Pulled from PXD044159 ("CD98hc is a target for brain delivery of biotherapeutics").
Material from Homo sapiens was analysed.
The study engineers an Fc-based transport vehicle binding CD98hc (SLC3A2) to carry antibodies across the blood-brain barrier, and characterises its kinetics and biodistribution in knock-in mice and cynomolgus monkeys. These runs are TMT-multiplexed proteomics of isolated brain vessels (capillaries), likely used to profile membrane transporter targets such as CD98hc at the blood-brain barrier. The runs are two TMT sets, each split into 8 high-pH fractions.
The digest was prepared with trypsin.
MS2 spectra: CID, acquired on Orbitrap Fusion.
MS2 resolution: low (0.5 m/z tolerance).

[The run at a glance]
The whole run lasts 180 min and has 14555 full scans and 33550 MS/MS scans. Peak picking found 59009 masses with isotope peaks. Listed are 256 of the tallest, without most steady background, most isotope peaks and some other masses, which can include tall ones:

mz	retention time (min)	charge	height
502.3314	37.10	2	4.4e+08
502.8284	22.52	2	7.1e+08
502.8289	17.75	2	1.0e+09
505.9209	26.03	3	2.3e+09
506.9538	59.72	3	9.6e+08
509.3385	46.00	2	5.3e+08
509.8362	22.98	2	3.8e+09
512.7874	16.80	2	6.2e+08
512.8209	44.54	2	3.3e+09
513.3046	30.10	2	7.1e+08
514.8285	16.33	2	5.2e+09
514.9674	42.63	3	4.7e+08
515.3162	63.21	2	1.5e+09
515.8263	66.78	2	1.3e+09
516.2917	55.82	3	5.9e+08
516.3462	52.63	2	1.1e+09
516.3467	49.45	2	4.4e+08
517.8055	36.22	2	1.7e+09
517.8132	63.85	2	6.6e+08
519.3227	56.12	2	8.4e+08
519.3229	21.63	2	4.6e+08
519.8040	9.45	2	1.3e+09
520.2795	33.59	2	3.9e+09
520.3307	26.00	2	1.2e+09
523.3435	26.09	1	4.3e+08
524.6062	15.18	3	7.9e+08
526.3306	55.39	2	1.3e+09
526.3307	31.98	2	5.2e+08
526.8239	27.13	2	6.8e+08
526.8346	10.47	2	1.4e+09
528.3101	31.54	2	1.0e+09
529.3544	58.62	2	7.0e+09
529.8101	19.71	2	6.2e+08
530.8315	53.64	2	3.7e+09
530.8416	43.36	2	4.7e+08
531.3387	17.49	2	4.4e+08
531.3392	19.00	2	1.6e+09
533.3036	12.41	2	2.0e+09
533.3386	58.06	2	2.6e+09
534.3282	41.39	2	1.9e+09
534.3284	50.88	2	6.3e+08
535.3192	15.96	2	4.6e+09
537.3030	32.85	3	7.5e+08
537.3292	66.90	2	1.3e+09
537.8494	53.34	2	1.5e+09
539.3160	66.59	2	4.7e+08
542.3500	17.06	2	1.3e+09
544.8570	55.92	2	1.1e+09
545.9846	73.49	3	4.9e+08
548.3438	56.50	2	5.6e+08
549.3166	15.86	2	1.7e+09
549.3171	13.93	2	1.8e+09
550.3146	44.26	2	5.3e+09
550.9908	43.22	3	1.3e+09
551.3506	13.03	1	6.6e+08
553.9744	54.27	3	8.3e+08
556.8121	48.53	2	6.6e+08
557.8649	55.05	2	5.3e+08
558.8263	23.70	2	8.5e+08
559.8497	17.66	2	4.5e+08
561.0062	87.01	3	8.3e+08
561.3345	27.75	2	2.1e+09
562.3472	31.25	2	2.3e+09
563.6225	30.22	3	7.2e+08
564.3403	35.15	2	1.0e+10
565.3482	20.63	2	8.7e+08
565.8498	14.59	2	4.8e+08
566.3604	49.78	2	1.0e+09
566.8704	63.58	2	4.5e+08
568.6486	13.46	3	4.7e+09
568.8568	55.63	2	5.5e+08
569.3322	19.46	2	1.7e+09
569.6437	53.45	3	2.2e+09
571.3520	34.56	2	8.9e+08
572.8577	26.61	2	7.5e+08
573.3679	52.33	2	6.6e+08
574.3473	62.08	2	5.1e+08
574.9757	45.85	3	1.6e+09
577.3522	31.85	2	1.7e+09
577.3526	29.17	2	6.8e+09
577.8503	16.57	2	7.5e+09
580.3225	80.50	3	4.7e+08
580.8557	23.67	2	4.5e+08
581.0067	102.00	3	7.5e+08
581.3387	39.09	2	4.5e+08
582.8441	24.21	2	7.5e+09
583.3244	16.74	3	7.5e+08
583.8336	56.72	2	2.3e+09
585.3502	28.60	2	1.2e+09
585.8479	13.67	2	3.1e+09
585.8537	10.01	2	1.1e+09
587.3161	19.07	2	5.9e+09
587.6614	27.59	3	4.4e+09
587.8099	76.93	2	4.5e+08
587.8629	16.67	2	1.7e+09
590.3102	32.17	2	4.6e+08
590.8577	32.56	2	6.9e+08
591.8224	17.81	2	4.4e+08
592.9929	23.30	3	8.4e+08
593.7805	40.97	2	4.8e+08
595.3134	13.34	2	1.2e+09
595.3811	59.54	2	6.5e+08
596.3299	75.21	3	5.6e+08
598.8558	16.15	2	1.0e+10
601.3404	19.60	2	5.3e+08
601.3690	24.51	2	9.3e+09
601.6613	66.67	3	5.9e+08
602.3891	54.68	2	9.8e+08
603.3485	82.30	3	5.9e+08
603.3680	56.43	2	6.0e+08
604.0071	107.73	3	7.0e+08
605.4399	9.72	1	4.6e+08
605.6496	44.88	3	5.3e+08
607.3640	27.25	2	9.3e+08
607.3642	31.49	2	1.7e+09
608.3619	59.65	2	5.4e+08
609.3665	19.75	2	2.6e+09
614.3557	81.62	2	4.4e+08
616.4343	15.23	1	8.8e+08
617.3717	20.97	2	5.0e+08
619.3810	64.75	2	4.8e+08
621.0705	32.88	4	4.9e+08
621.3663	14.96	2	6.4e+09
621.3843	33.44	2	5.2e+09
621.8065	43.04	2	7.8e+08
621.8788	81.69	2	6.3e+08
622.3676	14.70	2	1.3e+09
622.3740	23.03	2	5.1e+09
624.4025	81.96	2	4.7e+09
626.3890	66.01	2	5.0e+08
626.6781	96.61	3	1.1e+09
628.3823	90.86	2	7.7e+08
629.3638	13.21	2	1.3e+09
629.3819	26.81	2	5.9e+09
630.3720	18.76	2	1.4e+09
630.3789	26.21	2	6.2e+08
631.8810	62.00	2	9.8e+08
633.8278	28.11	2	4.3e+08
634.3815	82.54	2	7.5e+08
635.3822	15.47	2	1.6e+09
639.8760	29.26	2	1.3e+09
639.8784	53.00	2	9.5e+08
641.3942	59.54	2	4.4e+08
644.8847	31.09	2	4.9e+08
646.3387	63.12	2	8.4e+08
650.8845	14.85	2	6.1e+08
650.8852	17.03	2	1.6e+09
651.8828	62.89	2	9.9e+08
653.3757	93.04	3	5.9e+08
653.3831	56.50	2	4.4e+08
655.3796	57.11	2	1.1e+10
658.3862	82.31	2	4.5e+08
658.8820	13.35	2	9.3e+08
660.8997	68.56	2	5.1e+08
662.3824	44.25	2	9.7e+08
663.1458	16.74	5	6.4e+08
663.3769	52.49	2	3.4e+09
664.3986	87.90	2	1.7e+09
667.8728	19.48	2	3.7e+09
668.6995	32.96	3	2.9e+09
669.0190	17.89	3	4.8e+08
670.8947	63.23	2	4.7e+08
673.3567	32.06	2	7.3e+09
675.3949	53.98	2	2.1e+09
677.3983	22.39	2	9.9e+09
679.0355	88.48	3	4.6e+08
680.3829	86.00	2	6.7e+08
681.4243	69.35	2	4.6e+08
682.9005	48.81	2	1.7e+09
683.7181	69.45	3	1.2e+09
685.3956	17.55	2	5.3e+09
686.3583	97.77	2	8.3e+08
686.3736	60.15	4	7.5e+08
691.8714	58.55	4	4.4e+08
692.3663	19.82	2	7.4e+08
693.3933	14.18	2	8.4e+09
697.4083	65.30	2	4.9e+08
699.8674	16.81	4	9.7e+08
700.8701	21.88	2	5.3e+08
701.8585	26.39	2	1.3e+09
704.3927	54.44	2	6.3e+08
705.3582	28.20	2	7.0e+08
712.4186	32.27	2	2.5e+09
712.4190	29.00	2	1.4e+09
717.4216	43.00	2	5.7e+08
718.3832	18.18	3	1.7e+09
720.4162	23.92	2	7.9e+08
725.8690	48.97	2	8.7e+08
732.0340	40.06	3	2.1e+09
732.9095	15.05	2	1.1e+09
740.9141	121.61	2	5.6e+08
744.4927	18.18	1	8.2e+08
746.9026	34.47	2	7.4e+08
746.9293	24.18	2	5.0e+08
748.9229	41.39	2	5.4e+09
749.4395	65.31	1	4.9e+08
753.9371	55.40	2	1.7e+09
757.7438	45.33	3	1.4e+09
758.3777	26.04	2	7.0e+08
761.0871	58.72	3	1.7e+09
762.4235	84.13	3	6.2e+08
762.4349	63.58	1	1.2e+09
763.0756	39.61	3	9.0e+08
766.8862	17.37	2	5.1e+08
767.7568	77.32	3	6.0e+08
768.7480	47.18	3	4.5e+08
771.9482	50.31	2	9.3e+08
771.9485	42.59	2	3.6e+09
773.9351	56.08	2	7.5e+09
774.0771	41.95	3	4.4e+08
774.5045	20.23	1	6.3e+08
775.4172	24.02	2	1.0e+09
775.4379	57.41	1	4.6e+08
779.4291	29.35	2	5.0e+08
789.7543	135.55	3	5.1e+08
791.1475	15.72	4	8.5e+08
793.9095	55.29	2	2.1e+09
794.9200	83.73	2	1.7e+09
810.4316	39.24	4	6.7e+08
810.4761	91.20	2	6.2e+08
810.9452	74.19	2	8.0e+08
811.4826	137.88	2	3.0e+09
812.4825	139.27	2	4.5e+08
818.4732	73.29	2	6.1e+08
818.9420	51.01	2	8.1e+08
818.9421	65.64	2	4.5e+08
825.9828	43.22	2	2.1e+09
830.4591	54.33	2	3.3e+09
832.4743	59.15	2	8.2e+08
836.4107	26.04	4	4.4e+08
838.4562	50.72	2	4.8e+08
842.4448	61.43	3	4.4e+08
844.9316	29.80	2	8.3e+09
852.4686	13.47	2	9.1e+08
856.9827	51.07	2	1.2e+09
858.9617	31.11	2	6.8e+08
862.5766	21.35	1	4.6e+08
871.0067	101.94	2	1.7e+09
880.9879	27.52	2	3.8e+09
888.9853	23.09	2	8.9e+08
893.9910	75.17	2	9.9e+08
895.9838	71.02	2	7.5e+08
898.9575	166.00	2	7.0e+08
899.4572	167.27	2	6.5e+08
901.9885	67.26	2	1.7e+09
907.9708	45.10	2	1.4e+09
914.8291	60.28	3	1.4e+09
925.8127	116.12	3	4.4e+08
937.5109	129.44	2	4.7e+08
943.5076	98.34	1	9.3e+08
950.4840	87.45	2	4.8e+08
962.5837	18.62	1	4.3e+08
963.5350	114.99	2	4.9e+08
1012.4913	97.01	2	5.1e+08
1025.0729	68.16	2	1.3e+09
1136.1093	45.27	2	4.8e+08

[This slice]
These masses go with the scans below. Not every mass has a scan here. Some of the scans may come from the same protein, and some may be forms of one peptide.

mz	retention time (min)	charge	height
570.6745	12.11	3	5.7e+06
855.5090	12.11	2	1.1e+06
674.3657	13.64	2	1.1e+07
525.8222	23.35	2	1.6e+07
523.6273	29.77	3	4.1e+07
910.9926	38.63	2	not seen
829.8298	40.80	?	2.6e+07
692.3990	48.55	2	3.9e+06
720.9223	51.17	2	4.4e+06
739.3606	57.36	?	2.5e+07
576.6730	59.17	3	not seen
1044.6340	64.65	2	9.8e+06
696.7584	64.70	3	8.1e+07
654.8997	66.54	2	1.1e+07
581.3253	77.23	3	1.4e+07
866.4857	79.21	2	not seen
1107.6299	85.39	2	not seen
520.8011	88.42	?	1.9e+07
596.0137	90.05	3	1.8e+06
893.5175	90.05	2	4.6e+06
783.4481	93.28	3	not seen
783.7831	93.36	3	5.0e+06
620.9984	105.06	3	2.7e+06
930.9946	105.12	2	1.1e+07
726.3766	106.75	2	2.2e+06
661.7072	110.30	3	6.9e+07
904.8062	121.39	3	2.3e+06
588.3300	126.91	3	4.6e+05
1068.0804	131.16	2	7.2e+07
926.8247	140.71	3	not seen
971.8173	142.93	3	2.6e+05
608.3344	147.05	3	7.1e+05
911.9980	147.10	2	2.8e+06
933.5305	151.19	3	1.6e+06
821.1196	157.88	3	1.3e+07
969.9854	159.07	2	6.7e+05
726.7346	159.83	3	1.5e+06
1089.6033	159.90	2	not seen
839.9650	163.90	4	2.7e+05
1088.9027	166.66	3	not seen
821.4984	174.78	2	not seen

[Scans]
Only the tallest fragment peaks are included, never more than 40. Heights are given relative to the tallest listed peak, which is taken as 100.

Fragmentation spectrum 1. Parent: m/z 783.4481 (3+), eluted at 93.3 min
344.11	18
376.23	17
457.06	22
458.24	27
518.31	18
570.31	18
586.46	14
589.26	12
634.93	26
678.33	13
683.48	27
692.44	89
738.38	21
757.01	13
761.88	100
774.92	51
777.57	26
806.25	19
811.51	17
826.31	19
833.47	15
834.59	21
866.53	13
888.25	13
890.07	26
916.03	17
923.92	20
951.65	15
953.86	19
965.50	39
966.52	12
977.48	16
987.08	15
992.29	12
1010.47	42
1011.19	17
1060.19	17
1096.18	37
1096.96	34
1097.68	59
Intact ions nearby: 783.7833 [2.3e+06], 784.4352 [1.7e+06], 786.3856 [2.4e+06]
Potential peptides:
* [+229.1629]-VLQIVTNRDDVQGYAAK[+229.1629] - 99%
From: AP-2 complex subunit alpha-1 (AP2A1, O95782)
Peaks accounted for:
b10²⁺	692.44
y12-H2O²⁺	774.92
y16²⁺	1010.47
y7	965.50
b4 or b10-H2O²⁺	683.48
prec-H2O³⁺	777.57
b9²⁺	634.93
y14²⁺	890.07
b13²⁺	834.59
y5	738.38
b12²⁺	806.25
y15²⁺	953.86
b3	570.31
y3	518.31
y1	376.23
b14²⁺	916.03
b15²⁺	951.65
y13²⁺	833.47
b16²⁺	987.08
y6 or b6-NH3	866.53
y7 isotope	966.52
y9-H2O²⁺	589.26

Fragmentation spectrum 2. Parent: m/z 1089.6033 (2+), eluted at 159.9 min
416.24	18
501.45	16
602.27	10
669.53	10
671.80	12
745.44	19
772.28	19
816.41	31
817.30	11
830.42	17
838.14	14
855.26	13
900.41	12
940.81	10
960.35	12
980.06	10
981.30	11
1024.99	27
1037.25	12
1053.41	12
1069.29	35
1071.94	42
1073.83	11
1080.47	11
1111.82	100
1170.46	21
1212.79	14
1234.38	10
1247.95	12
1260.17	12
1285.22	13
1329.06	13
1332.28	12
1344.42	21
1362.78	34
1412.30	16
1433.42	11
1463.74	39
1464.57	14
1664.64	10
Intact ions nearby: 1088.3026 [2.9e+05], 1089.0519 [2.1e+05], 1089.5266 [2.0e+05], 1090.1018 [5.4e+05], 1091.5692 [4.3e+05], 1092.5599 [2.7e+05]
Potential peptides:
* [+229.1629]-WVSLTPEEFDQLQK[+229.1629] - 90%
From: Diacylglycerol kinase gamma (DGKG, P49619)
Peaks accounted for:
y10	1463.74
y9	1362.78
b5	816.41
y4	745.44
b1	416.24
y10 isotope	1464.57
prec-H2O²⁺	1080.47
b5 isotope	817.30
b3	602.27

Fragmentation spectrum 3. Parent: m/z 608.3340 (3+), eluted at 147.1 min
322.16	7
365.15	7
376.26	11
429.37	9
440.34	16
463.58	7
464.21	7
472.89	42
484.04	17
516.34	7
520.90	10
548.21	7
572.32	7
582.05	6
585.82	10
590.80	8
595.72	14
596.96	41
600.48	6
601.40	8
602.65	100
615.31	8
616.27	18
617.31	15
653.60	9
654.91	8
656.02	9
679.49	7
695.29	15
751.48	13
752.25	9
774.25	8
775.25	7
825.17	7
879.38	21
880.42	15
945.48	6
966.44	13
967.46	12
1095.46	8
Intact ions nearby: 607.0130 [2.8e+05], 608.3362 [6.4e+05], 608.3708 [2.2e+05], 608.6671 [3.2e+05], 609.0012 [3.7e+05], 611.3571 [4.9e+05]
Potential peptides:
* [+229.1629]-SEAVLQSPEFAIFR - 90%
From: Dystrophin (DMD, P11532)
Peaks accounted for:
prec-H2O³⁺	602.65
b7²⁺	472.89
y7	879.38
b4	616.27
y8²⁺	484.04
y7²⁺	440.34
b11²⁺	695.29
y7 isotope	880.42
y10-NH3²⁺ or y10-H2O²⁺	595.72
b12²⁺	751.48
y8	966.44
b9²⁺	585.82
y11²⁺ or y5	653.60
b6²⁺	429.37
y2	322.16
b13²⁺	825.17

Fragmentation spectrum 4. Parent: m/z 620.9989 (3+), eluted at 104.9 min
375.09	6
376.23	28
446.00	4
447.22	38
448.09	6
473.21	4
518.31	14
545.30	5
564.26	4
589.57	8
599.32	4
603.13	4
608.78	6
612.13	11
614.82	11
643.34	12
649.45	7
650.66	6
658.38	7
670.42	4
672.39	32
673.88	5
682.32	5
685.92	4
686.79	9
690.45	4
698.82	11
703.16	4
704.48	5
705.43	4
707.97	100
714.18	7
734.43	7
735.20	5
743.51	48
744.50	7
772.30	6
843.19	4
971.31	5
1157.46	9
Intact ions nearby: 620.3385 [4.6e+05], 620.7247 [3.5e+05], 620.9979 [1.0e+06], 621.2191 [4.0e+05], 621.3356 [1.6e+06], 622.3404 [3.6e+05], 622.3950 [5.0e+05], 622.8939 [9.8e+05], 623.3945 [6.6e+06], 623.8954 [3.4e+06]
Potential peptides:
* NFINSPVAQADWAAK[+229.1629] - 99%
From: Myosin-11 (MYH11, P35749)
Peaks accounted for:
b13²⁺	707.97
b14²⁺	743.51
y2	447.22
b12²⁺	672.39
y1	376.23
y3	518.31
y10²⁺	643.34
b13-H2O²⁺	698.82
prec-H2O³⁺	614.82
y11²⁺	686.79
b11	1157.46
y2 isotope	448.09
b3	375.09
b7	772.30
b9	971.31
y8²⁺	545.30
y4	704.48

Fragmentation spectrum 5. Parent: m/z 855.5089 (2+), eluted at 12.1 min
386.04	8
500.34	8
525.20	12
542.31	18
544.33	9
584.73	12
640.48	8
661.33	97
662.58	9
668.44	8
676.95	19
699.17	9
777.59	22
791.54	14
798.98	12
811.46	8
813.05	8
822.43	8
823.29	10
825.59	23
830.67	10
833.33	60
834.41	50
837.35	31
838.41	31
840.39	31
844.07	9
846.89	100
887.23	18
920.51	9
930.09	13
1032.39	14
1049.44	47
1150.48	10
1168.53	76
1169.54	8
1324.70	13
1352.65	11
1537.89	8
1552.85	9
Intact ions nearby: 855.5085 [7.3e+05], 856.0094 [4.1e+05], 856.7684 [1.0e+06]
Potential peptides:
* [+229.1629]-RRPPSPEPSTK[+229.1629] - 95%
From: Spectrin beta chain, non-erythrocytic 1 (SPTBN1, Q01082)
Peaks accounted for:
prec-H2O²⁺	846.89
y4	661.33
y9	1168.53
b7	1049.44
b2	542.31
y6	887.23
b7-NH3	1032.39
y10	1324.70
b2-NH3	525.20
y9²⁺	584.73
b5	823.29
y9-H2O	1150.48
b6	920.51
y9 isotope	1169.54
b1	386.04

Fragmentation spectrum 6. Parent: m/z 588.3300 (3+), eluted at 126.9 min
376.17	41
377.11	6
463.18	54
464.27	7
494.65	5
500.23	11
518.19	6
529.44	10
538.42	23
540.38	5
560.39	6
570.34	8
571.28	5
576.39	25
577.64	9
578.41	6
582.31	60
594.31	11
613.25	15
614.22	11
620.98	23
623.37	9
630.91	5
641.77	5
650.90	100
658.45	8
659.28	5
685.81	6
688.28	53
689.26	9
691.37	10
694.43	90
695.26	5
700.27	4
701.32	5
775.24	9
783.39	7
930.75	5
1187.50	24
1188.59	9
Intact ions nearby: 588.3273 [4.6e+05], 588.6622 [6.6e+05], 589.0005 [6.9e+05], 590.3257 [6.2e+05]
Potential peptides:
* SPFSVAVSPSLDLSK[+229.1629] - 99%
From: Filamin-A (FLNA, P21333)
Peaks accounted for:
b13²⁺	650.90
b14²⁺	694.43
prec-H2O³⁺	582.31
y2	463.18
b7	688.28
y1	376.17
y3	576.39
b12	1187.50
y8²⁺	538.42
b12²⁺	594.31
b5-H2O	500.23
y8-H2O²⁺	529.44
y4	691.37
b12 isotope	1188.59
b8	775.24
b7 isotope	689.26
y10²⁺	623.37
y2 isotope	464.27
y1 isotope	377.11
b5	518.19
b13-H2O²⁺	641.77
y7²⁺	494.65

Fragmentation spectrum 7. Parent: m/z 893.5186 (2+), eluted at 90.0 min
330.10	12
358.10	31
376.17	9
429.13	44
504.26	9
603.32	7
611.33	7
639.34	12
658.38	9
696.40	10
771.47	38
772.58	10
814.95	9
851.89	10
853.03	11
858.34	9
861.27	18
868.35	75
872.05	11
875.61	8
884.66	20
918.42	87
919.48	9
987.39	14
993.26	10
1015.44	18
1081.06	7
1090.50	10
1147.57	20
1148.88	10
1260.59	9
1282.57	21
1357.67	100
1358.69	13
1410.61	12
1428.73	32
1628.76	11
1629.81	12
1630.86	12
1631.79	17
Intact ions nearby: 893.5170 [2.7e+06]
Potential peptides:
* [+229.1629]-QAPIGGDFPAVQK[+229.1629] - 99%
From: Dystrophin (DMD, P11532)
Peaks accounted for:
y11	1357.67
y6	918.42
b7	868.35
b2	429.13
y5	771.47
y12	1428.73
b1	358.10
b11	1282.57
y9	1147.57
prec-H2O²⁺	884.66
b8	1015.44
y11 isotope	1358.69
b12	1410.61
b4	639.34
a1	330.10
y5 isotope	772.58
y8	1090.50
b5	696.40
y6 isotope	919.48
y2	504.26
y10	1260.59
y1	376.17
a4	611.33
y3	603.32

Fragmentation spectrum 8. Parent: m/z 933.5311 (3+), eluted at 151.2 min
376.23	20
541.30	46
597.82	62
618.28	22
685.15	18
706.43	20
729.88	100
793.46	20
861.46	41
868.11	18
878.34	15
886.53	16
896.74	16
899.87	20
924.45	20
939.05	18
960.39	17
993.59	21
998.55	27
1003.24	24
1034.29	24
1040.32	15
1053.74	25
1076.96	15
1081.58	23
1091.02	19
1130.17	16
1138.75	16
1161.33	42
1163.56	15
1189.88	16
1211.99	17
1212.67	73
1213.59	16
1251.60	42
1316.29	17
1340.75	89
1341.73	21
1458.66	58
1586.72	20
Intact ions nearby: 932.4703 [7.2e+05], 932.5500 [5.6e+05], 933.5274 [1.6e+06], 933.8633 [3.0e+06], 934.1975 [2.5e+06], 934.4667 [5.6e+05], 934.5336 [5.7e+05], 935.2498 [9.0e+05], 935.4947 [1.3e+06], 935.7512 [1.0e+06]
Potential peptides:
* [+229.1629]-LLVSDIQTIQPSLNSVNEGGQK[+229.1629] - 90%
From: Dystrophin (DMD, P11532)
Peaks accounted for:
y12²⁺	729.88
b10	1340.75
b9	1212.67
y12	1458.66
y6	861.46
b7	998.55
b8-H2O	1081.58
y4	618.28
b10 isotope	1341.73
y1	376.23
y13	1586.72
b18²⁺	1091.02
y7	960.39
b21²⁺	1211.99
b9 isotope	1213.59
y20-NH3²⁺ or y20-H2O²⁺	1163.56

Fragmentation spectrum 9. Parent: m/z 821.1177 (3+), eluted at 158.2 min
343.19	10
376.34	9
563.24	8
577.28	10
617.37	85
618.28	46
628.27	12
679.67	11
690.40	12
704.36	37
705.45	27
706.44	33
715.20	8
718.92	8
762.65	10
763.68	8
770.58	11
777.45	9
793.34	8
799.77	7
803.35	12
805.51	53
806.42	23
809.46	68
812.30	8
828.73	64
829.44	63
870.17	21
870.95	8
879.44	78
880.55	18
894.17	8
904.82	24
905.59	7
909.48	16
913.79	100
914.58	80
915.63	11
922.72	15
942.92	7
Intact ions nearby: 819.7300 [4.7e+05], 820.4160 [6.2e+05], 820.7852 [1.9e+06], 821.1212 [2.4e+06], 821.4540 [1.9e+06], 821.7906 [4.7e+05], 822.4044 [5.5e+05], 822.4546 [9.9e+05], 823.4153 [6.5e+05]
Potential peptides:
* [+229.1629]-IPEISIQDMTAQVTSPSGK[+229.1629] at M+1 - 75%
* [+229.1629]-IPEISIQDMTAQ[+0.9840]VTSPSGK[+229.1629] - 5%
* [+229.1629]-IPEISIQ[+0.9840]DMTAQVTSPSGK[+229.1629] - 5%
From: Filamin-A (FLNA, P21333)
Peaks accounted for (top candidate):
b15-H2O²⁺	913.79
y4	617.37
b14²⁺	879.44
b13²⁺	828.73
y6	805.51
y5	704.36
y6 isotope	806.42
b14-H2O²⁺	870.17
b15²⁺	922.72
b10²⁺	679.67
b1	343.19
y1	376.34
b11²⁺	715.20

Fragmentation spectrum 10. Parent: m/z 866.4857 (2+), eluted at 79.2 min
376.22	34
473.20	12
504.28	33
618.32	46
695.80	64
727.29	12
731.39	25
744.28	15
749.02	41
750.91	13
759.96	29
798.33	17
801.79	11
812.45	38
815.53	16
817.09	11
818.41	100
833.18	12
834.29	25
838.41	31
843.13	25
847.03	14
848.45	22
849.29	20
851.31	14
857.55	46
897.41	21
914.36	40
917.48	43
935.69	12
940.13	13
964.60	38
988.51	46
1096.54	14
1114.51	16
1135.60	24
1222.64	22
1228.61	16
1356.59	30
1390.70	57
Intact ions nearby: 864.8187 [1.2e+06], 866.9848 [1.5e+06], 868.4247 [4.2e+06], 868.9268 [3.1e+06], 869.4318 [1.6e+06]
Potential peptides:
* VNQPASFAVSLNGAK[+229.1629] - 99%
From: Filamin-A (FLNA, P21333)
Peaks accounted for:
y6	818.41
y12²⁺	695.80
y12	1390.70
y8	988.51
y4	618.32
prec-H2O²⁺	857.55
y7	917.48
b9	914.36
y1	376.22
y3	504.28
b14	1356.59
y13²⁺	759.96
y5	731.39
y9	1135.60
y10	1222.64
b9-NH3	897.41
b8-NH3	798.33
b12	1228.61
b11	1114.51
b7	744.28
b11-H2O	1096.54
y13-H2O²⁺	750.91
b7-NH3	727.29
y14²⁺	817.09

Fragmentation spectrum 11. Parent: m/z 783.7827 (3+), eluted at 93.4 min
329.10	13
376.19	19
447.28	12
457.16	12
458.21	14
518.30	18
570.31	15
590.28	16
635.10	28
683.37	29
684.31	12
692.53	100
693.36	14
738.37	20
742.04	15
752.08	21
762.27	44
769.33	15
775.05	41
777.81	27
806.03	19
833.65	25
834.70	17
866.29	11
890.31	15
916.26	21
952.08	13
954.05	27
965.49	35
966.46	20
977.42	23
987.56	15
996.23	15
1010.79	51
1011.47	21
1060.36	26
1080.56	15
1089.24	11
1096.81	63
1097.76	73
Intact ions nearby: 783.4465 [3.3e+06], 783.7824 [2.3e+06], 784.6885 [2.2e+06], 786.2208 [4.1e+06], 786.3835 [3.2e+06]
Potential peptides:
* [+229.1629]-VLQIVTNRDDVQGYAAK[+229.1629] at M+1 - 90%
From: AP-2 complex subunit alpha-1 (AP2A1, O95782)
Peaks accounted for:
b10²⁺	692.53
y16²⁺	1010.79
y12-H2O²⁺	775.05
y7	965.49
b4	683.37
b9²⁺	635.10
y15²⁺	954.05
y13²⁺	833.65
b14²⁺	916.26
y7 isotope	966.46
y5	738.37
y1	376.19
b12²⁺	806.03
y3	518.30
b3	570.31
y14²⁺	890.31
y8	1080.56
b11²⁺	742.04
b1	329.10
b4 isotope	684.31
y2	447.28
y6	866.29

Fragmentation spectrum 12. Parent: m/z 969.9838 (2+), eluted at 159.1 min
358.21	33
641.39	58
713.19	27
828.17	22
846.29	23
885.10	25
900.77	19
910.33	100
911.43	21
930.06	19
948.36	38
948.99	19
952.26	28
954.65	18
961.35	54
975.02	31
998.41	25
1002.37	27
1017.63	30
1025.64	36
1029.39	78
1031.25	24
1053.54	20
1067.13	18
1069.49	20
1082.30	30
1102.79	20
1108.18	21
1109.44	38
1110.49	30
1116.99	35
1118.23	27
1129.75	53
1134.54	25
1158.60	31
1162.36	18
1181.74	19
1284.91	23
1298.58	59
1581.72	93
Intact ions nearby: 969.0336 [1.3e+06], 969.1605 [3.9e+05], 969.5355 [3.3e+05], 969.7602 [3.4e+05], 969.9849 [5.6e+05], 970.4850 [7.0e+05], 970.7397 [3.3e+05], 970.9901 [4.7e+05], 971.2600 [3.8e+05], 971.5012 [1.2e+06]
Potential peptides:
* [+229.1629]-QPADC[+57.0215]LDGLYALMSR - 80%
From: Tyrosine-protein kinase receptor UFO (AXL, P30530), if the peptide is right
Peaks accounted for:
y8	910.33
y14	1581.72
b7	1029.39
y11	1298.58
b4	641.39
prec-H2O²⁺	961.35
y9	1025.64
b1	358.21
y8 isotope	911.43
b8-NH3	1069.49
b9-H2O	1181.74

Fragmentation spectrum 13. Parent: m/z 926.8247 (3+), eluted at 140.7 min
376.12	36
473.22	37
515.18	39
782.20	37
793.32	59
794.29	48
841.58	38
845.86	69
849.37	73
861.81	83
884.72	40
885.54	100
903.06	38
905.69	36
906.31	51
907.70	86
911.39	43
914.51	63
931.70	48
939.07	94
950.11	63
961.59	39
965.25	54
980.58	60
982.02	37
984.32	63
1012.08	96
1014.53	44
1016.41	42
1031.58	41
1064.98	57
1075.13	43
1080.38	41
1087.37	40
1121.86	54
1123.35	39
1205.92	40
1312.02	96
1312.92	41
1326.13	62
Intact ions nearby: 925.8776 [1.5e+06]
Potential peptides: no confident match

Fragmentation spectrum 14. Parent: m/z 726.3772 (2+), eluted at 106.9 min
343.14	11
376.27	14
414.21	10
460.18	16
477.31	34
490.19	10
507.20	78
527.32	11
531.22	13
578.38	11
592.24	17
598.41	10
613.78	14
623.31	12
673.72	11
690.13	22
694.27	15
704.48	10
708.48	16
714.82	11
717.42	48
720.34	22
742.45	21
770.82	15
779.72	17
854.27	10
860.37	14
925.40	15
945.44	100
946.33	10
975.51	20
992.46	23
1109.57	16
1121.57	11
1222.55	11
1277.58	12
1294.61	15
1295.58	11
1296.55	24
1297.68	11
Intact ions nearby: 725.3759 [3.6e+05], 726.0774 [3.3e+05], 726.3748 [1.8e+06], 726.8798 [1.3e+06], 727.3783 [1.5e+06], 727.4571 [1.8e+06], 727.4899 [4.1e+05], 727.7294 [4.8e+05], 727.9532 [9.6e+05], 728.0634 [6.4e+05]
Potential peptides:
* [+229.1629]-TEAWLDNFAR - 99%
From: Dystrophin (DMD, P11532)
Peaks accounted for:
b6	945.44
y4	507.20
y8	992.46
b2	460.18
b3	531.22
b9	1277.58
y9	1121.57
b6 isotope	946.33
y4-NH3	490.19

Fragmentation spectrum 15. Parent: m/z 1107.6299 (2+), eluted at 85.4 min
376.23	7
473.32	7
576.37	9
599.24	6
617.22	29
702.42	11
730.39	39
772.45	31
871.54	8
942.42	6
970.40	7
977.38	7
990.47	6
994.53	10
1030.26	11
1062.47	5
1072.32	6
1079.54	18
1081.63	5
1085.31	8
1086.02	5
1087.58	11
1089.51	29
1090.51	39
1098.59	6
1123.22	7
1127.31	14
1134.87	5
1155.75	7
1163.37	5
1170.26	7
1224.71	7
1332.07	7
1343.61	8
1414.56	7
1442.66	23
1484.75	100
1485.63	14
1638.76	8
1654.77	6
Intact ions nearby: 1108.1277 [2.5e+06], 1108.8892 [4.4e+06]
Potential peptides:
* [+229.1629]-TAASGIPYHSEVPVSLK[+229.1629] - 99%
From: Spectrin beta chain, non-erythrocytic 1 (SPTBN1, Q01082)
Peaks accounted for:
y11	1484.75
b6	730.39
y5	772.45
b5	617.22
b12	1442.66
y11 isotope	1485.63
y8	1087.58
a6	702.42
y3	576.37
b11	1343.61
b14	1638.76
y6	871.54
y1	376.23
b3	473.32
y9	1224.71
b8	990.47
b5-H2O	599.24
prec-H2O²⁺	1098.59
y13	1654.77
y16²⁺	942.42

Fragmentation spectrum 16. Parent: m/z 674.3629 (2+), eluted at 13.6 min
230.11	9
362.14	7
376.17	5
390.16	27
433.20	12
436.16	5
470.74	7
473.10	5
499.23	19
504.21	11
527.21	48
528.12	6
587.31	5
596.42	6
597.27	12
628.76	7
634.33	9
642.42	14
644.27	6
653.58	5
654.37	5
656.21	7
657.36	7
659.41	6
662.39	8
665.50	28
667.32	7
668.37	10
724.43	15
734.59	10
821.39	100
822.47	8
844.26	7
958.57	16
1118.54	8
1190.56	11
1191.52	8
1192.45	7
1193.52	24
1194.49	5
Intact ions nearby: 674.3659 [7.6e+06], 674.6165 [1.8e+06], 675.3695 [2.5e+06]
Potential peptides:
* [+229.1629]-C[+57.0215]HPGYAGK[+229.1629] - 99%
From: Nephronectin (NPNT, Q6UXI9)
Peaks accounted for:
y6	821.39
b2	527.21
prec-H2O²⁺	665.50
b1	390.16
a2	499.23
y7	958.57
y5	724.43
y2	433.20
y3	504.21
y6 isotope	822.47
a1	362.14
y4	667.32
b5	844.26
b2 isotope	528.12
a3	596.42
y1	376.17

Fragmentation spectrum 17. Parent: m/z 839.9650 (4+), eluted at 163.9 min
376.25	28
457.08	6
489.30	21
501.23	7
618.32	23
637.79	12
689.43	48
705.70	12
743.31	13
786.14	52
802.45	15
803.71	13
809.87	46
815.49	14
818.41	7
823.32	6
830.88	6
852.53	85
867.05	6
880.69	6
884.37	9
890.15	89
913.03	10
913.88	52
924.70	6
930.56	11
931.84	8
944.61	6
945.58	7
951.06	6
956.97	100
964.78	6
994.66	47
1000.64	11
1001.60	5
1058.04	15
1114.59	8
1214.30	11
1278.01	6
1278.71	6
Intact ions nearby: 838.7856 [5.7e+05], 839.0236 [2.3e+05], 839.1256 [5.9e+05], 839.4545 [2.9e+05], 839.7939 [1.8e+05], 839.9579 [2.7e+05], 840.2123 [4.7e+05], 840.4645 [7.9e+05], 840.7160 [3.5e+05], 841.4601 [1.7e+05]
Potential peptides:
* [+229.1629]-K[+229.1629]LEGDASDFHEQIADLQAQIAELK[+229.1629] - 99%
From: Myosin-11 (MYH11, P35749)
Peaks accounted for:
b22³⁺	956.97
b20³⁺	890.15
b19³⁺	852.53
y19³⁺ or b17³⁺	786.14
b21³⁺	913.88
y4	689.43
b23³⁺	994.66
b18³⁺	809.87
y1	376.25
y3	618.32
y2	489.30
y5	802.45
b15²⁺	1058.04
b16³⁺	743.31
b15³⁺	705.70
b8²⁺	637.79
y6	930.56
b18²⁺	1214.30
b14²⁺	1000.64
b16²⁺	1114.59
b19²⁺	1278.01

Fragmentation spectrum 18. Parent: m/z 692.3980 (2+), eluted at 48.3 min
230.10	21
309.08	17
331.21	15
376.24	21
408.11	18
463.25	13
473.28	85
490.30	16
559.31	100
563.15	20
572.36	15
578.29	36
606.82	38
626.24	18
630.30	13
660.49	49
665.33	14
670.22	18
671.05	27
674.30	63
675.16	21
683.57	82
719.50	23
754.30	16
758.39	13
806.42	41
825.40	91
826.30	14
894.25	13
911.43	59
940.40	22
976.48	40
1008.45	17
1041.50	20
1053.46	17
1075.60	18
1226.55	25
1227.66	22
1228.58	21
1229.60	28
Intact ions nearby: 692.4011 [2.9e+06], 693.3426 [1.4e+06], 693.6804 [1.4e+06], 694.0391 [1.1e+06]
Potential peptides:
* NGHVGISFVPK[+229.1629] - 99%
From: Filamin-A (FLNA, P21333)
Peaks accounted for:
y2	473.28
prec-H2O²⁺	683.57
b9	911.43
y5	806.42
y7	976.48
y9²⁺	606.82
b6	578.29
y4	719.50
y1	376.24
y8	1075.60
b4	408.11
b10	1008.45
b3	309.08
y3	572.36
b7	665.33

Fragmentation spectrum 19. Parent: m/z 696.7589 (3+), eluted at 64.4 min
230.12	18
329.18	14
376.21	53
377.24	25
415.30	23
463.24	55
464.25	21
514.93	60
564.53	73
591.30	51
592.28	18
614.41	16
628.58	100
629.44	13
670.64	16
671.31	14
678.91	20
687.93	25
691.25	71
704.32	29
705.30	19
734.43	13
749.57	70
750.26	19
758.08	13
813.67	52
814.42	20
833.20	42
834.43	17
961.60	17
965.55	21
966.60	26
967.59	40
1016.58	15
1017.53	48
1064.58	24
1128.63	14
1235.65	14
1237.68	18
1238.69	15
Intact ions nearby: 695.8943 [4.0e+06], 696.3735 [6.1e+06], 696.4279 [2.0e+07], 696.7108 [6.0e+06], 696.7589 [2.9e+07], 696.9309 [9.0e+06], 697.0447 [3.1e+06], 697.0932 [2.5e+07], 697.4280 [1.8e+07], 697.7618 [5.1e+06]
Potential peptides:
* [+229.1629]-K[+229.1629]LEAQVQELQSK[+229.1629] - 99%
From: Myosin-11 (MYH11, P35749)
Peaks accounted for:
b7²⁺	628.58
b6²⁺	564.53
b9²⁺	749.57
b5²⁺	514.93
y2	463.24
y1	376.21
b10²⁺	813.67
y3	591.30
y4	704.32
b3²⁺	415.30
y2 isotope	464.25
b7-H2O	1237.68
y3 isotope	592.28
y6	961.60
b7-H2O isotope	1238.69

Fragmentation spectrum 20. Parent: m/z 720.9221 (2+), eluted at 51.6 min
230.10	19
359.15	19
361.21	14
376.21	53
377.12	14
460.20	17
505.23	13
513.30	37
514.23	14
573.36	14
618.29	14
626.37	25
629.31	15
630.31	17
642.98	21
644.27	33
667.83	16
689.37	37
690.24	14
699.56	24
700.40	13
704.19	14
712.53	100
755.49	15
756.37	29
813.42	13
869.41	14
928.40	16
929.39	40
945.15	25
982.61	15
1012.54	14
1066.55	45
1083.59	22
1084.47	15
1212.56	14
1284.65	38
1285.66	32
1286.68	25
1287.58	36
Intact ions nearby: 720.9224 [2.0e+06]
Potential peptides:
* [+229.1629]-EAAQWLHK[+229.1629] - 99%
From: 1-acyl-sn-glycerol-3-phosphate acyltransferase gamma (AGPAT3, Q9NRZ7)
Peaks accounted for:
y1	376.21
y2	513.30
y3	626.37
b1	359.15
b6	928.40
b4	629.31
y1 isotope	377.12
y2 isotope	514.23

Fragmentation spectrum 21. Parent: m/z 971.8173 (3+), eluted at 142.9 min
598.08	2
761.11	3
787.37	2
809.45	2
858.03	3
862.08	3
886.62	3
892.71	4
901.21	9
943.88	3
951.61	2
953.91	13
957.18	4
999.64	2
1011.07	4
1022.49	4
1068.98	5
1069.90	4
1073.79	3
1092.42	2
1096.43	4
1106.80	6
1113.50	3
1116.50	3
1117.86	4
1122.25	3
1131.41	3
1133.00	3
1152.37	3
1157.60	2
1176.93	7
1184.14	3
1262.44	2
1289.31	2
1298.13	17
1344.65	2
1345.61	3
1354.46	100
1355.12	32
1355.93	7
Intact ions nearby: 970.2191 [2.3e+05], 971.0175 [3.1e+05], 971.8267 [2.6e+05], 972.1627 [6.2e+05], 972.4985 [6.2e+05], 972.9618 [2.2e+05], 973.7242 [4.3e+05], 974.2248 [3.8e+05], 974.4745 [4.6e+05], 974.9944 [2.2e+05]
Potential peptides: no confident match

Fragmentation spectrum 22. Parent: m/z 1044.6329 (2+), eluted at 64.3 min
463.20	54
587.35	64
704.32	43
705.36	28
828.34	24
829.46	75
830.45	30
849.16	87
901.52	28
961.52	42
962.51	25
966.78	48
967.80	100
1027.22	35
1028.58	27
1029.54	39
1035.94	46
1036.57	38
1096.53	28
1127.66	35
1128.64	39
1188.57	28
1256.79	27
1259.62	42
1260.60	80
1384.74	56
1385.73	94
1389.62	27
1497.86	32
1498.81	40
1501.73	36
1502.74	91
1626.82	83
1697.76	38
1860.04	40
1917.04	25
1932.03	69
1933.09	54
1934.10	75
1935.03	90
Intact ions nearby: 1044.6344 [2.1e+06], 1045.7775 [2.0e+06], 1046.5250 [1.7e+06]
Same neutral mass as scan 19, in a different charge state and at about the same time. Shared peaks include that scan's y2, y4 and y6.
Potential peptides:
* [+229.1629]-K[+229.1629]LEAQVQELQSK[+229.1629] - 99%
From: Myosin-11 (MYH11, P35749)
Peaks accounted for:
b3	829.46
b1	587.35
b8	1384.74
y2	463.20
prec-H2O²⁺	1035.94
y4	704.32
y9	1259.62
y6	961.52
prec-NH3²⁺	1036.57
y11	1501.73
b6	1127.66
b9	1497.86
b3 isotope	830.45
y8	1188.57
b5	1028.58
y6 isotope	962.51

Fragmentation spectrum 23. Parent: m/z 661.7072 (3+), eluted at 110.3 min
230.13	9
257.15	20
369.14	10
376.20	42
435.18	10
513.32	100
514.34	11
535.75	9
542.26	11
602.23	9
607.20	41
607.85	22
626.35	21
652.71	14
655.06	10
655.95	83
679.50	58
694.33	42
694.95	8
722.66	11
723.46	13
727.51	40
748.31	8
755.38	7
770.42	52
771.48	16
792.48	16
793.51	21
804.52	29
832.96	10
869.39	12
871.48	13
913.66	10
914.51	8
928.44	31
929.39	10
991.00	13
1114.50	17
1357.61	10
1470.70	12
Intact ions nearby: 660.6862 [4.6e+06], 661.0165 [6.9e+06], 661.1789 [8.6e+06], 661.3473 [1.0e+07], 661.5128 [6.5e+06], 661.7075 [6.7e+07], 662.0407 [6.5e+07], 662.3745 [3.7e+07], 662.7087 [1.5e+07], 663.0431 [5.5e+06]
Potential peptides:
* [+229.1629]-LQALDTGWNELHK[+229.1629] - 99%
From: Spectrin beta chain, non-erythrocytic 1 (SPTBN1, Q01082)
Peaks accounted for:
y2	513.32
prec-H2O³⁺	655.95
b10²⁺	679.50
b5	770.42
y1	376.20
y8²⁺	607.20
b7	928.44
b12²⁺	804.52
y3	626.35
y2²⁺	257.15
b8	1114.50
b5 isotope	771.48
b6	871.48
b11	1470.70
y5	869.39
y2 isotope	514.34
b3	542.26
b10	1357.61
y5²⁺	435.18
b7 isotope	929.39
y11-NH3²⁺ or y11-H2O²⁺	748.31
y4	755.38

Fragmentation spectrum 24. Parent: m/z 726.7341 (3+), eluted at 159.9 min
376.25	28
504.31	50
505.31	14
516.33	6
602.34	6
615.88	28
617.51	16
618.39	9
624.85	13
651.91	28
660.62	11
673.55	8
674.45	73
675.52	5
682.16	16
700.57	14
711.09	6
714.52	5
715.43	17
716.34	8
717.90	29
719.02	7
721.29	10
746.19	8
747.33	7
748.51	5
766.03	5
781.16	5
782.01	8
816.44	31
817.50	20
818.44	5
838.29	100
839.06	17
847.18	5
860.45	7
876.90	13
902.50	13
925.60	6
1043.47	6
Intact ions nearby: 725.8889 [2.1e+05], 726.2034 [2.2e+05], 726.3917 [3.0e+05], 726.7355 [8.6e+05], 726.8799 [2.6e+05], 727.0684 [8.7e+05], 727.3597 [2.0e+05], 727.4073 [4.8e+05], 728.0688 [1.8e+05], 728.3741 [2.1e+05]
Potential peptides:
* [+229.1629]-WVSLTPEEFDQLQK[+229.1629] - 99%
From: Diacylglycerol kinase gamma (DGKG, P49619)
Peaks accounted for:
b12²⁺	838.29
y2	504.31
b5	816.44
y1	376.25
b5 isotope	817.50
b4	715.43
y3	617.51
y9²⁺	682.16
y2 isotope	505.31
b4 isotope	716.34
y5	860.45
b3	602.34

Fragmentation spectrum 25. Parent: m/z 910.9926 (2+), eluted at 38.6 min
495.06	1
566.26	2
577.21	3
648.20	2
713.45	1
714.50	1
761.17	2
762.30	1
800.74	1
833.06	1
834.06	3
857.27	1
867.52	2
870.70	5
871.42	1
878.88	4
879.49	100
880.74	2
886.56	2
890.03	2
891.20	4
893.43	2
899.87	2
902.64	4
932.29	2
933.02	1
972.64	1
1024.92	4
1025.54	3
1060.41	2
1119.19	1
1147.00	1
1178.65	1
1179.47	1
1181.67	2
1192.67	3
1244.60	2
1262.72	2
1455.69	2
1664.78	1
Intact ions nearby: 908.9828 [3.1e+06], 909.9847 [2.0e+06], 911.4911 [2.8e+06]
Potential peptides:
* [+229.1629]-HQAFM[+15.9949]AELASNK[+229.1629] - 90%
From: Spectrin beta chain, non-erythrocytic 1 (SPTBN1, Q01082)
Peaks accounted for:
y3	577.21
y5	761.17
b7	1060.41
y5 isotope	762.30

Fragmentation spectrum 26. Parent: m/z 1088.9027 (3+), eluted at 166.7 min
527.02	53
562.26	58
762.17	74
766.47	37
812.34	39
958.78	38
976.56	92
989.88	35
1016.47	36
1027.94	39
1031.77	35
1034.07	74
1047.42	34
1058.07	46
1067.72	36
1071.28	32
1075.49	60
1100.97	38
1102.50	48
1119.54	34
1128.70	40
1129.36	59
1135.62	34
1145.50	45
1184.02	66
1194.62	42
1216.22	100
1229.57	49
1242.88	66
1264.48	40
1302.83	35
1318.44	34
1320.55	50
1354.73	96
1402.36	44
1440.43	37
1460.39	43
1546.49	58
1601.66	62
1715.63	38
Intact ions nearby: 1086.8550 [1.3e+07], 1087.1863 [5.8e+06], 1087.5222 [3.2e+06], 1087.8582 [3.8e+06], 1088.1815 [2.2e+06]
Potential peptides:
* [+229.1629]-VDTVNHLADELINSGHSDAATIAEWK[+229.1629] - 90%
From: Spectrin beta chain, non-erythrocytic 1 (SPTBN1, Q01082)
Peaks accounted for:
y6	976.56
y4	762.17
y13	1601.66
y19²⁺	1129.36
y2	562.26
y10	1320.55
b20²⁺	1145.50
b9	1194.62
y14	1715.63
b17²⁺	1016.47
y7	1047.42

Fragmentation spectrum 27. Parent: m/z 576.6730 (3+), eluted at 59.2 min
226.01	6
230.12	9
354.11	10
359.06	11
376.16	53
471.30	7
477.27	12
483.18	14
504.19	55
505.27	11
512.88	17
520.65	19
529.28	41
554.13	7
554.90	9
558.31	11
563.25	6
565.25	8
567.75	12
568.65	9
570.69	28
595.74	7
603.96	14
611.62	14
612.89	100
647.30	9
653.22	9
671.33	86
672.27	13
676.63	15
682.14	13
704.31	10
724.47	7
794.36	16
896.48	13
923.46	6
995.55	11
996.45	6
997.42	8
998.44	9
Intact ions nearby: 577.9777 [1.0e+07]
Potential peptides:
* [+229.1629]-QLSLPQQEAQK[+229.1629] - 99%
From: AP-2 complex subunit alpha-1 (AP2A1, O95782)
Peaks accounted for:
b9²⁺	612.89
b4	671.33
y2	504.19
y1	376.16
y7²⁺	529.28
prec-H2O³⁺	570.69
b7²⁺	512.88
b9-H2O²⁺	603.96
b4 isotope	672.27
b6	896.48
b3	558.31
y2 isotope	505.27
y4	704.31
b2	471.30

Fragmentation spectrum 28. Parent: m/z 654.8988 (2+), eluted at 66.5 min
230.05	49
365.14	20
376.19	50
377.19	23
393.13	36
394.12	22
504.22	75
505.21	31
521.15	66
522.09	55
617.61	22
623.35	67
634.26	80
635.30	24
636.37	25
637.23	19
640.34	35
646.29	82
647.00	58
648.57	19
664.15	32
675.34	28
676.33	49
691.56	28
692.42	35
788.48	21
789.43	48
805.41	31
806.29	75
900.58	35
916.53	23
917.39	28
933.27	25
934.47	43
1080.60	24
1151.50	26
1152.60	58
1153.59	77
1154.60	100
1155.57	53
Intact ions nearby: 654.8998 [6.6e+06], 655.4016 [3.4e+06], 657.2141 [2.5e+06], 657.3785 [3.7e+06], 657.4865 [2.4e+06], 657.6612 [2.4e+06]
Potential peptides:
* [+229.1629]-YQLGIEK[+229.1629] - 99%
From: Dystrophin (DMD, P11532)
Peaks accounted for:
b3	634.26
b2-NH3	504.22
b2	521.15
y1	376.19
b1	393.13
y4	675.34
b3 isotope	635.30
y6	916.53
y5	788.48
a1	365.14

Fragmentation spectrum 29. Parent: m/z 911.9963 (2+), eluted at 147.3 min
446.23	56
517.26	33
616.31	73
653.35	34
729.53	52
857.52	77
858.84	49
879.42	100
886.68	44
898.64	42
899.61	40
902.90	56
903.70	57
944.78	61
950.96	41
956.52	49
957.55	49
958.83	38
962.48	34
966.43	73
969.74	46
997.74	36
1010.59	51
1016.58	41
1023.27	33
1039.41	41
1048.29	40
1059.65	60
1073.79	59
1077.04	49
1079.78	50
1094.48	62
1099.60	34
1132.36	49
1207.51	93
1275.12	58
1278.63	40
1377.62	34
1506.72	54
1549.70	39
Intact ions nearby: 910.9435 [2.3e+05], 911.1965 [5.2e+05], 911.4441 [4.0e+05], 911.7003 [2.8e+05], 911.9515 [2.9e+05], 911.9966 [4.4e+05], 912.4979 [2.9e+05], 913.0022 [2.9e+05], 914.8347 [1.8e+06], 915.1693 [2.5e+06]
Same neutral mass as scan 3, at another charge and at about the same time. Shared peaks include that scan's b4, y7 and y8.
Potential peptides:
* [+229.1629]-SEAVLQSPEFAIFR - 99%
From: Dystrophin (DMD, P11532)
Peaks accounted for:
y7	879.42
y10	1207.51
b6	857.52
b4	616.31
y8	966.43
y9	1094.48
b2	446.23
prec-H2O²⁺	902.90
y13	1506.72
b5	729.53
y5	653.35
y12	1377.62
b3	517.26

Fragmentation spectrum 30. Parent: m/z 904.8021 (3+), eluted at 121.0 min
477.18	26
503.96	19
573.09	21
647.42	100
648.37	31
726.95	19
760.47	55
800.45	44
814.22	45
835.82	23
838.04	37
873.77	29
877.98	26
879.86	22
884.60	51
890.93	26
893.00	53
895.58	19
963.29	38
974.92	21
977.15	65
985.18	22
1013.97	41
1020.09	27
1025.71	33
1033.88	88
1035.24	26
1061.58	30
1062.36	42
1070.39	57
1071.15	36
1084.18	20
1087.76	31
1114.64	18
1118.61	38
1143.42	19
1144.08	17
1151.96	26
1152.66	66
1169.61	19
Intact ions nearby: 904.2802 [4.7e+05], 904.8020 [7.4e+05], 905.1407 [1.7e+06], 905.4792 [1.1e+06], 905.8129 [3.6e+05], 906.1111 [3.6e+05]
Potential peptides:
* SNAHYNLQNAFNLAEQHLGLTK[+229.1629] - 99%
From: Spectrin beta chain, non-erythrocytic 1 (SPTBN1, Q01082)
Peaks accounted for:
y4	647.42
b18²⁺	1033.88
b17²⁺	977.15
y17²⁺	1070.39
y5	760.47
y14²⁺	893.00
y19³⁺	814.22
b7 or y12²⁺	800.45
b19²⁺	1062.36
y16²⁺	1013.97
b20²⁺	1118.61
y20³⁺	838.04
y7	1025.71
y4 isotope	648.37
y2	477.18
y18²⁺	1151.96
b5	573.09
y11²⁺	726.95

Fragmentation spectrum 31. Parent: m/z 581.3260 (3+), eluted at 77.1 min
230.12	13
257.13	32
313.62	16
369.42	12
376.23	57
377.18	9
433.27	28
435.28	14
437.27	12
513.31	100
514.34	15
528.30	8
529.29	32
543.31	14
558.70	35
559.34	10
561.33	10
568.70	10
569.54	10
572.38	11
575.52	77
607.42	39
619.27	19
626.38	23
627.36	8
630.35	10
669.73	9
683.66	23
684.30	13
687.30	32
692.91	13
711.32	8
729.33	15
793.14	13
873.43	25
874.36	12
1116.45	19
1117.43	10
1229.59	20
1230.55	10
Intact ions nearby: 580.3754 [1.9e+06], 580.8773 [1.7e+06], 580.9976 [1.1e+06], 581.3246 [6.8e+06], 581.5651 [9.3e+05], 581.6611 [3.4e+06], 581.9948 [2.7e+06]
Compared with scan 23, this peptide measures about 241.14 Da lighter. Shared peaks include scan 23's y1, y2, y2²⁺, y3, y5²⁺ and y8²⁺. Shifted by that mass: scan 23's b5 to 529.29 (b3 here), b6 to 630.35 (b4 here), b7 to 687.30 (b5 here), b8 to 873.43 (b6 here), b10 to 1116.45 (b8 here).
Potential peptides:
* [+229.1629]-ALDTGWNELHK[+229.1629] - 99%
From: Spectrin beta chain, non-erythrocytic 1 (SPTBN1, Q01082)
Peaks accounted for:
y2	513.31
prec-H2O³⁺	575.52
y1	376.23
y8²⁺	607.42
b8²⁺	558.70
b3	529.29
b5	687.30
y2²⁺	257.13
b6	873.43
y3	626.38
b10²⁺	683.66
b9	1229.59
b8	1116.45
y3²⁺	313.62
y2 isotope	514.34
y5²⁺	435.28
b6²⁺	437.27
b6 isotope	874.36
b8 isotope	1117.43
b9 isotope	1230.55
b4	630.35
y1 isotope	377.18
y3 isotope	627.36
y6²⁺	528.30

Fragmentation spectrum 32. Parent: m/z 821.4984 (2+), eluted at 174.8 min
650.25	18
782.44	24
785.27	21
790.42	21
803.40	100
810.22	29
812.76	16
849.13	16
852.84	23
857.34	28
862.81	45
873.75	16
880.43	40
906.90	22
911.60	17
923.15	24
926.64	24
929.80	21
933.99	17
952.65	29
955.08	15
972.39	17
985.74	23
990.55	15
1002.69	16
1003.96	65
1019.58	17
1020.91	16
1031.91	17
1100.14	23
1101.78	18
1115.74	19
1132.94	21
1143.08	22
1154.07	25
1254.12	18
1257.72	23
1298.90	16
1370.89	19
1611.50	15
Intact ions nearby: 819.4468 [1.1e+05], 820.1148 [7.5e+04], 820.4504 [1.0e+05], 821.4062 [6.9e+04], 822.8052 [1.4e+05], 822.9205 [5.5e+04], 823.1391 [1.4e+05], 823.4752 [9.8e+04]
Potential peptides: not identified

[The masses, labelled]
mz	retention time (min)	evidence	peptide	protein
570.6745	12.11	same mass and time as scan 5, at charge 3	[+229.1629]-RRPPSPEPSTK[+229.1629]	SPTBN1
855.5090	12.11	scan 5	[+229.1629]-RRPPSPEPSTK[+229.1629]	SPTBN1
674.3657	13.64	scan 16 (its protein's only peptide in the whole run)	[+229.1629]-C[+57.0215]HPGYAGK[+229.1629]	NPNT (rests on one peptide)
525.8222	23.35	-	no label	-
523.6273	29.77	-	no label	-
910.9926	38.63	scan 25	[+229.1629]-HQAFM[+15.9949]AELASNK[+229.1629]	SPTBN1
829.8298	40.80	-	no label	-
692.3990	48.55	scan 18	NGHVGISFVPK[+229.1629]	FLNA
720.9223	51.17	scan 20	[+229.1629]-EAAQWLHK[+229.1629]	AGPAT3
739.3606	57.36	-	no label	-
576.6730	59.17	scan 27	[+229.1629]-QLSLPQQEAQK[+229.1629]	AP2A1
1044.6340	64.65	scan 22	[+229.1629]-K[+229.1629]LEAQVQELQSK[+229.1629]	MYH11
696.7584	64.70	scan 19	[+229.1629]-K[+229.1629]LEAQVQELQSK[+229.1629]	MYH11
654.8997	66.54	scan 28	[+229.1629]-YQLGIEK[+229.1629]	DMD
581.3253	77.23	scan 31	[+229.1629]-ALDTGWNELHK[+229.1629]	SPTBN1
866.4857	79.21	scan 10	VNQPASFAVSLNGAK[+229.1629]	FLNA
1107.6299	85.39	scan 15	[+229.1629]-TAASGIPYHSEVPVSLK[+229.1629]	SPTBN1
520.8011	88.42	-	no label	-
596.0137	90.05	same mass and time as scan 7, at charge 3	[+229.1629]-QAPIGGDFPAVQK[+229.1629]	DMD
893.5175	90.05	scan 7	[+229.1629]-QAPIGGDFPAVQK[+229.1629]	DMD
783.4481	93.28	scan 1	[+229.1629]-VLQIVTNRDDVQGYAAK[+229.1629]	AP2A1
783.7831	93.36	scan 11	[+229.1629]-VLQIVTNRDDVQGYAAK[+229.1629] at M+1	AP2A1
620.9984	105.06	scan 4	NFINSPVAQADWAAK[+229.1629]	MYH11
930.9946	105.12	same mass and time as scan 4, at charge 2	NFINSPVAQADWAAK[+229.1629]	MYH11
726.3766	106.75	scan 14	[+229.1629]-TEAWLDNFAR	DMD
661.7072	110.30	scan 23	[+229.1629]-LQALDTGWNELHK[+229.1629]	SPTBN1
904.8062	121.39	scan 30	SNAHYNLQNAFNLAEQHLGLTK[+229.1629]	SPTBN1
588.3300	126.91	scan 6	SPFSVAVSPSLDLSK[+229.1629]	FLNA
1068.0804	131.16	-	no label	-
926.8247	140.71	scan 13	no label	-
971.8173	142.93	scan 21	no label	-
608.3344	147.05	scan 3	[+229.1629]-SEAVLQSPEFAIFR	DMD
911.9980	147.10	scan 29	[+229.1629]-SEAVLQSPEFAIFR	DMD
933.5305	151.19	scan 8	[+229.1629]-LLVSDIQTIQPSLNSVNEGGQK[+229.1629]	DMD
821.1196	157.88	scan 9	[+229.1629]-IPEISIQDMTAQVTSPSGK[+229.1629] at M+1 (modification uncertain)	FLNA
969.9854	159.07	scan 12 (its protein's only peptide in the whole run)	[+229.1629]-QPADC[+57.0215]LDGLYALMSR (uncertain)	AXL, if the peptide is right (rests on one peptide)
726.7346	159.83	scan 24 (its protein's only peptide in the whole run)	[+229.1629]-WVSLTPEEFDQLQK[+229.1629]	DGKG (rests on one peptide)
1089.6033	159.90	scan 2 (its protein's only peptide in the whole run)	[+229.1629]-WVSLTPEEFDQLQK[+229.1629]	DGKG (rests on one peptide)
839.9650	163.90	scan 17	[+229.1629]-K[+229.1629]LEGDASDFHEQIADLQAQIAELK[+229.1629]	MYH11
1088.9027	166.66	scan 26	[+229.1629]-VDTVNHLADELINSGHSDAATIAEWK[+229.1629]	SPTBN1
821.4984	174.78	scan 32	no label	-

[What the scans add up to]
- Scans 1, 11 and 27: 2 peptides of AP-2 complex subunit alpha-1 (AP2A1, O95782). These scans cover residues 465-481 and 881-891 of its 977 residues.
- Scans 3, 7, 8, 14, 28 and 29: 5 peptides of Dystrophin (DMD, P11532). These scans cover residues 205-211, 640-649, 738-751, 1093-1114 and 2831-2843 of its 3685 residues.
- Scans 4, 17, 19 and 22: 3 peptides of Myosin-11 (MYH11, P35749). These scans cover residues 19-33, 1059-1082 and 1256-1267 of its 1972 residues.
- Scans 5, 15, 23, 25, 26, 30 and 31: 7 peptides of Spectrin beta chain, non-erythrocytic 1 (SPTBN1, Q01082). These scans cover residues 228-249, 1144-1156, 1316-1327, 1755-1780, 2098-2108 and 2242-2258 of its 2364 residues.
- Scans 6, 9, 10 and 18: 4 peptides of Filamin-A (FLNA, P21333). These scans cover residues 959-973, 2004-2014, 2166-2184 and 2347-2361 of its 2647 residues.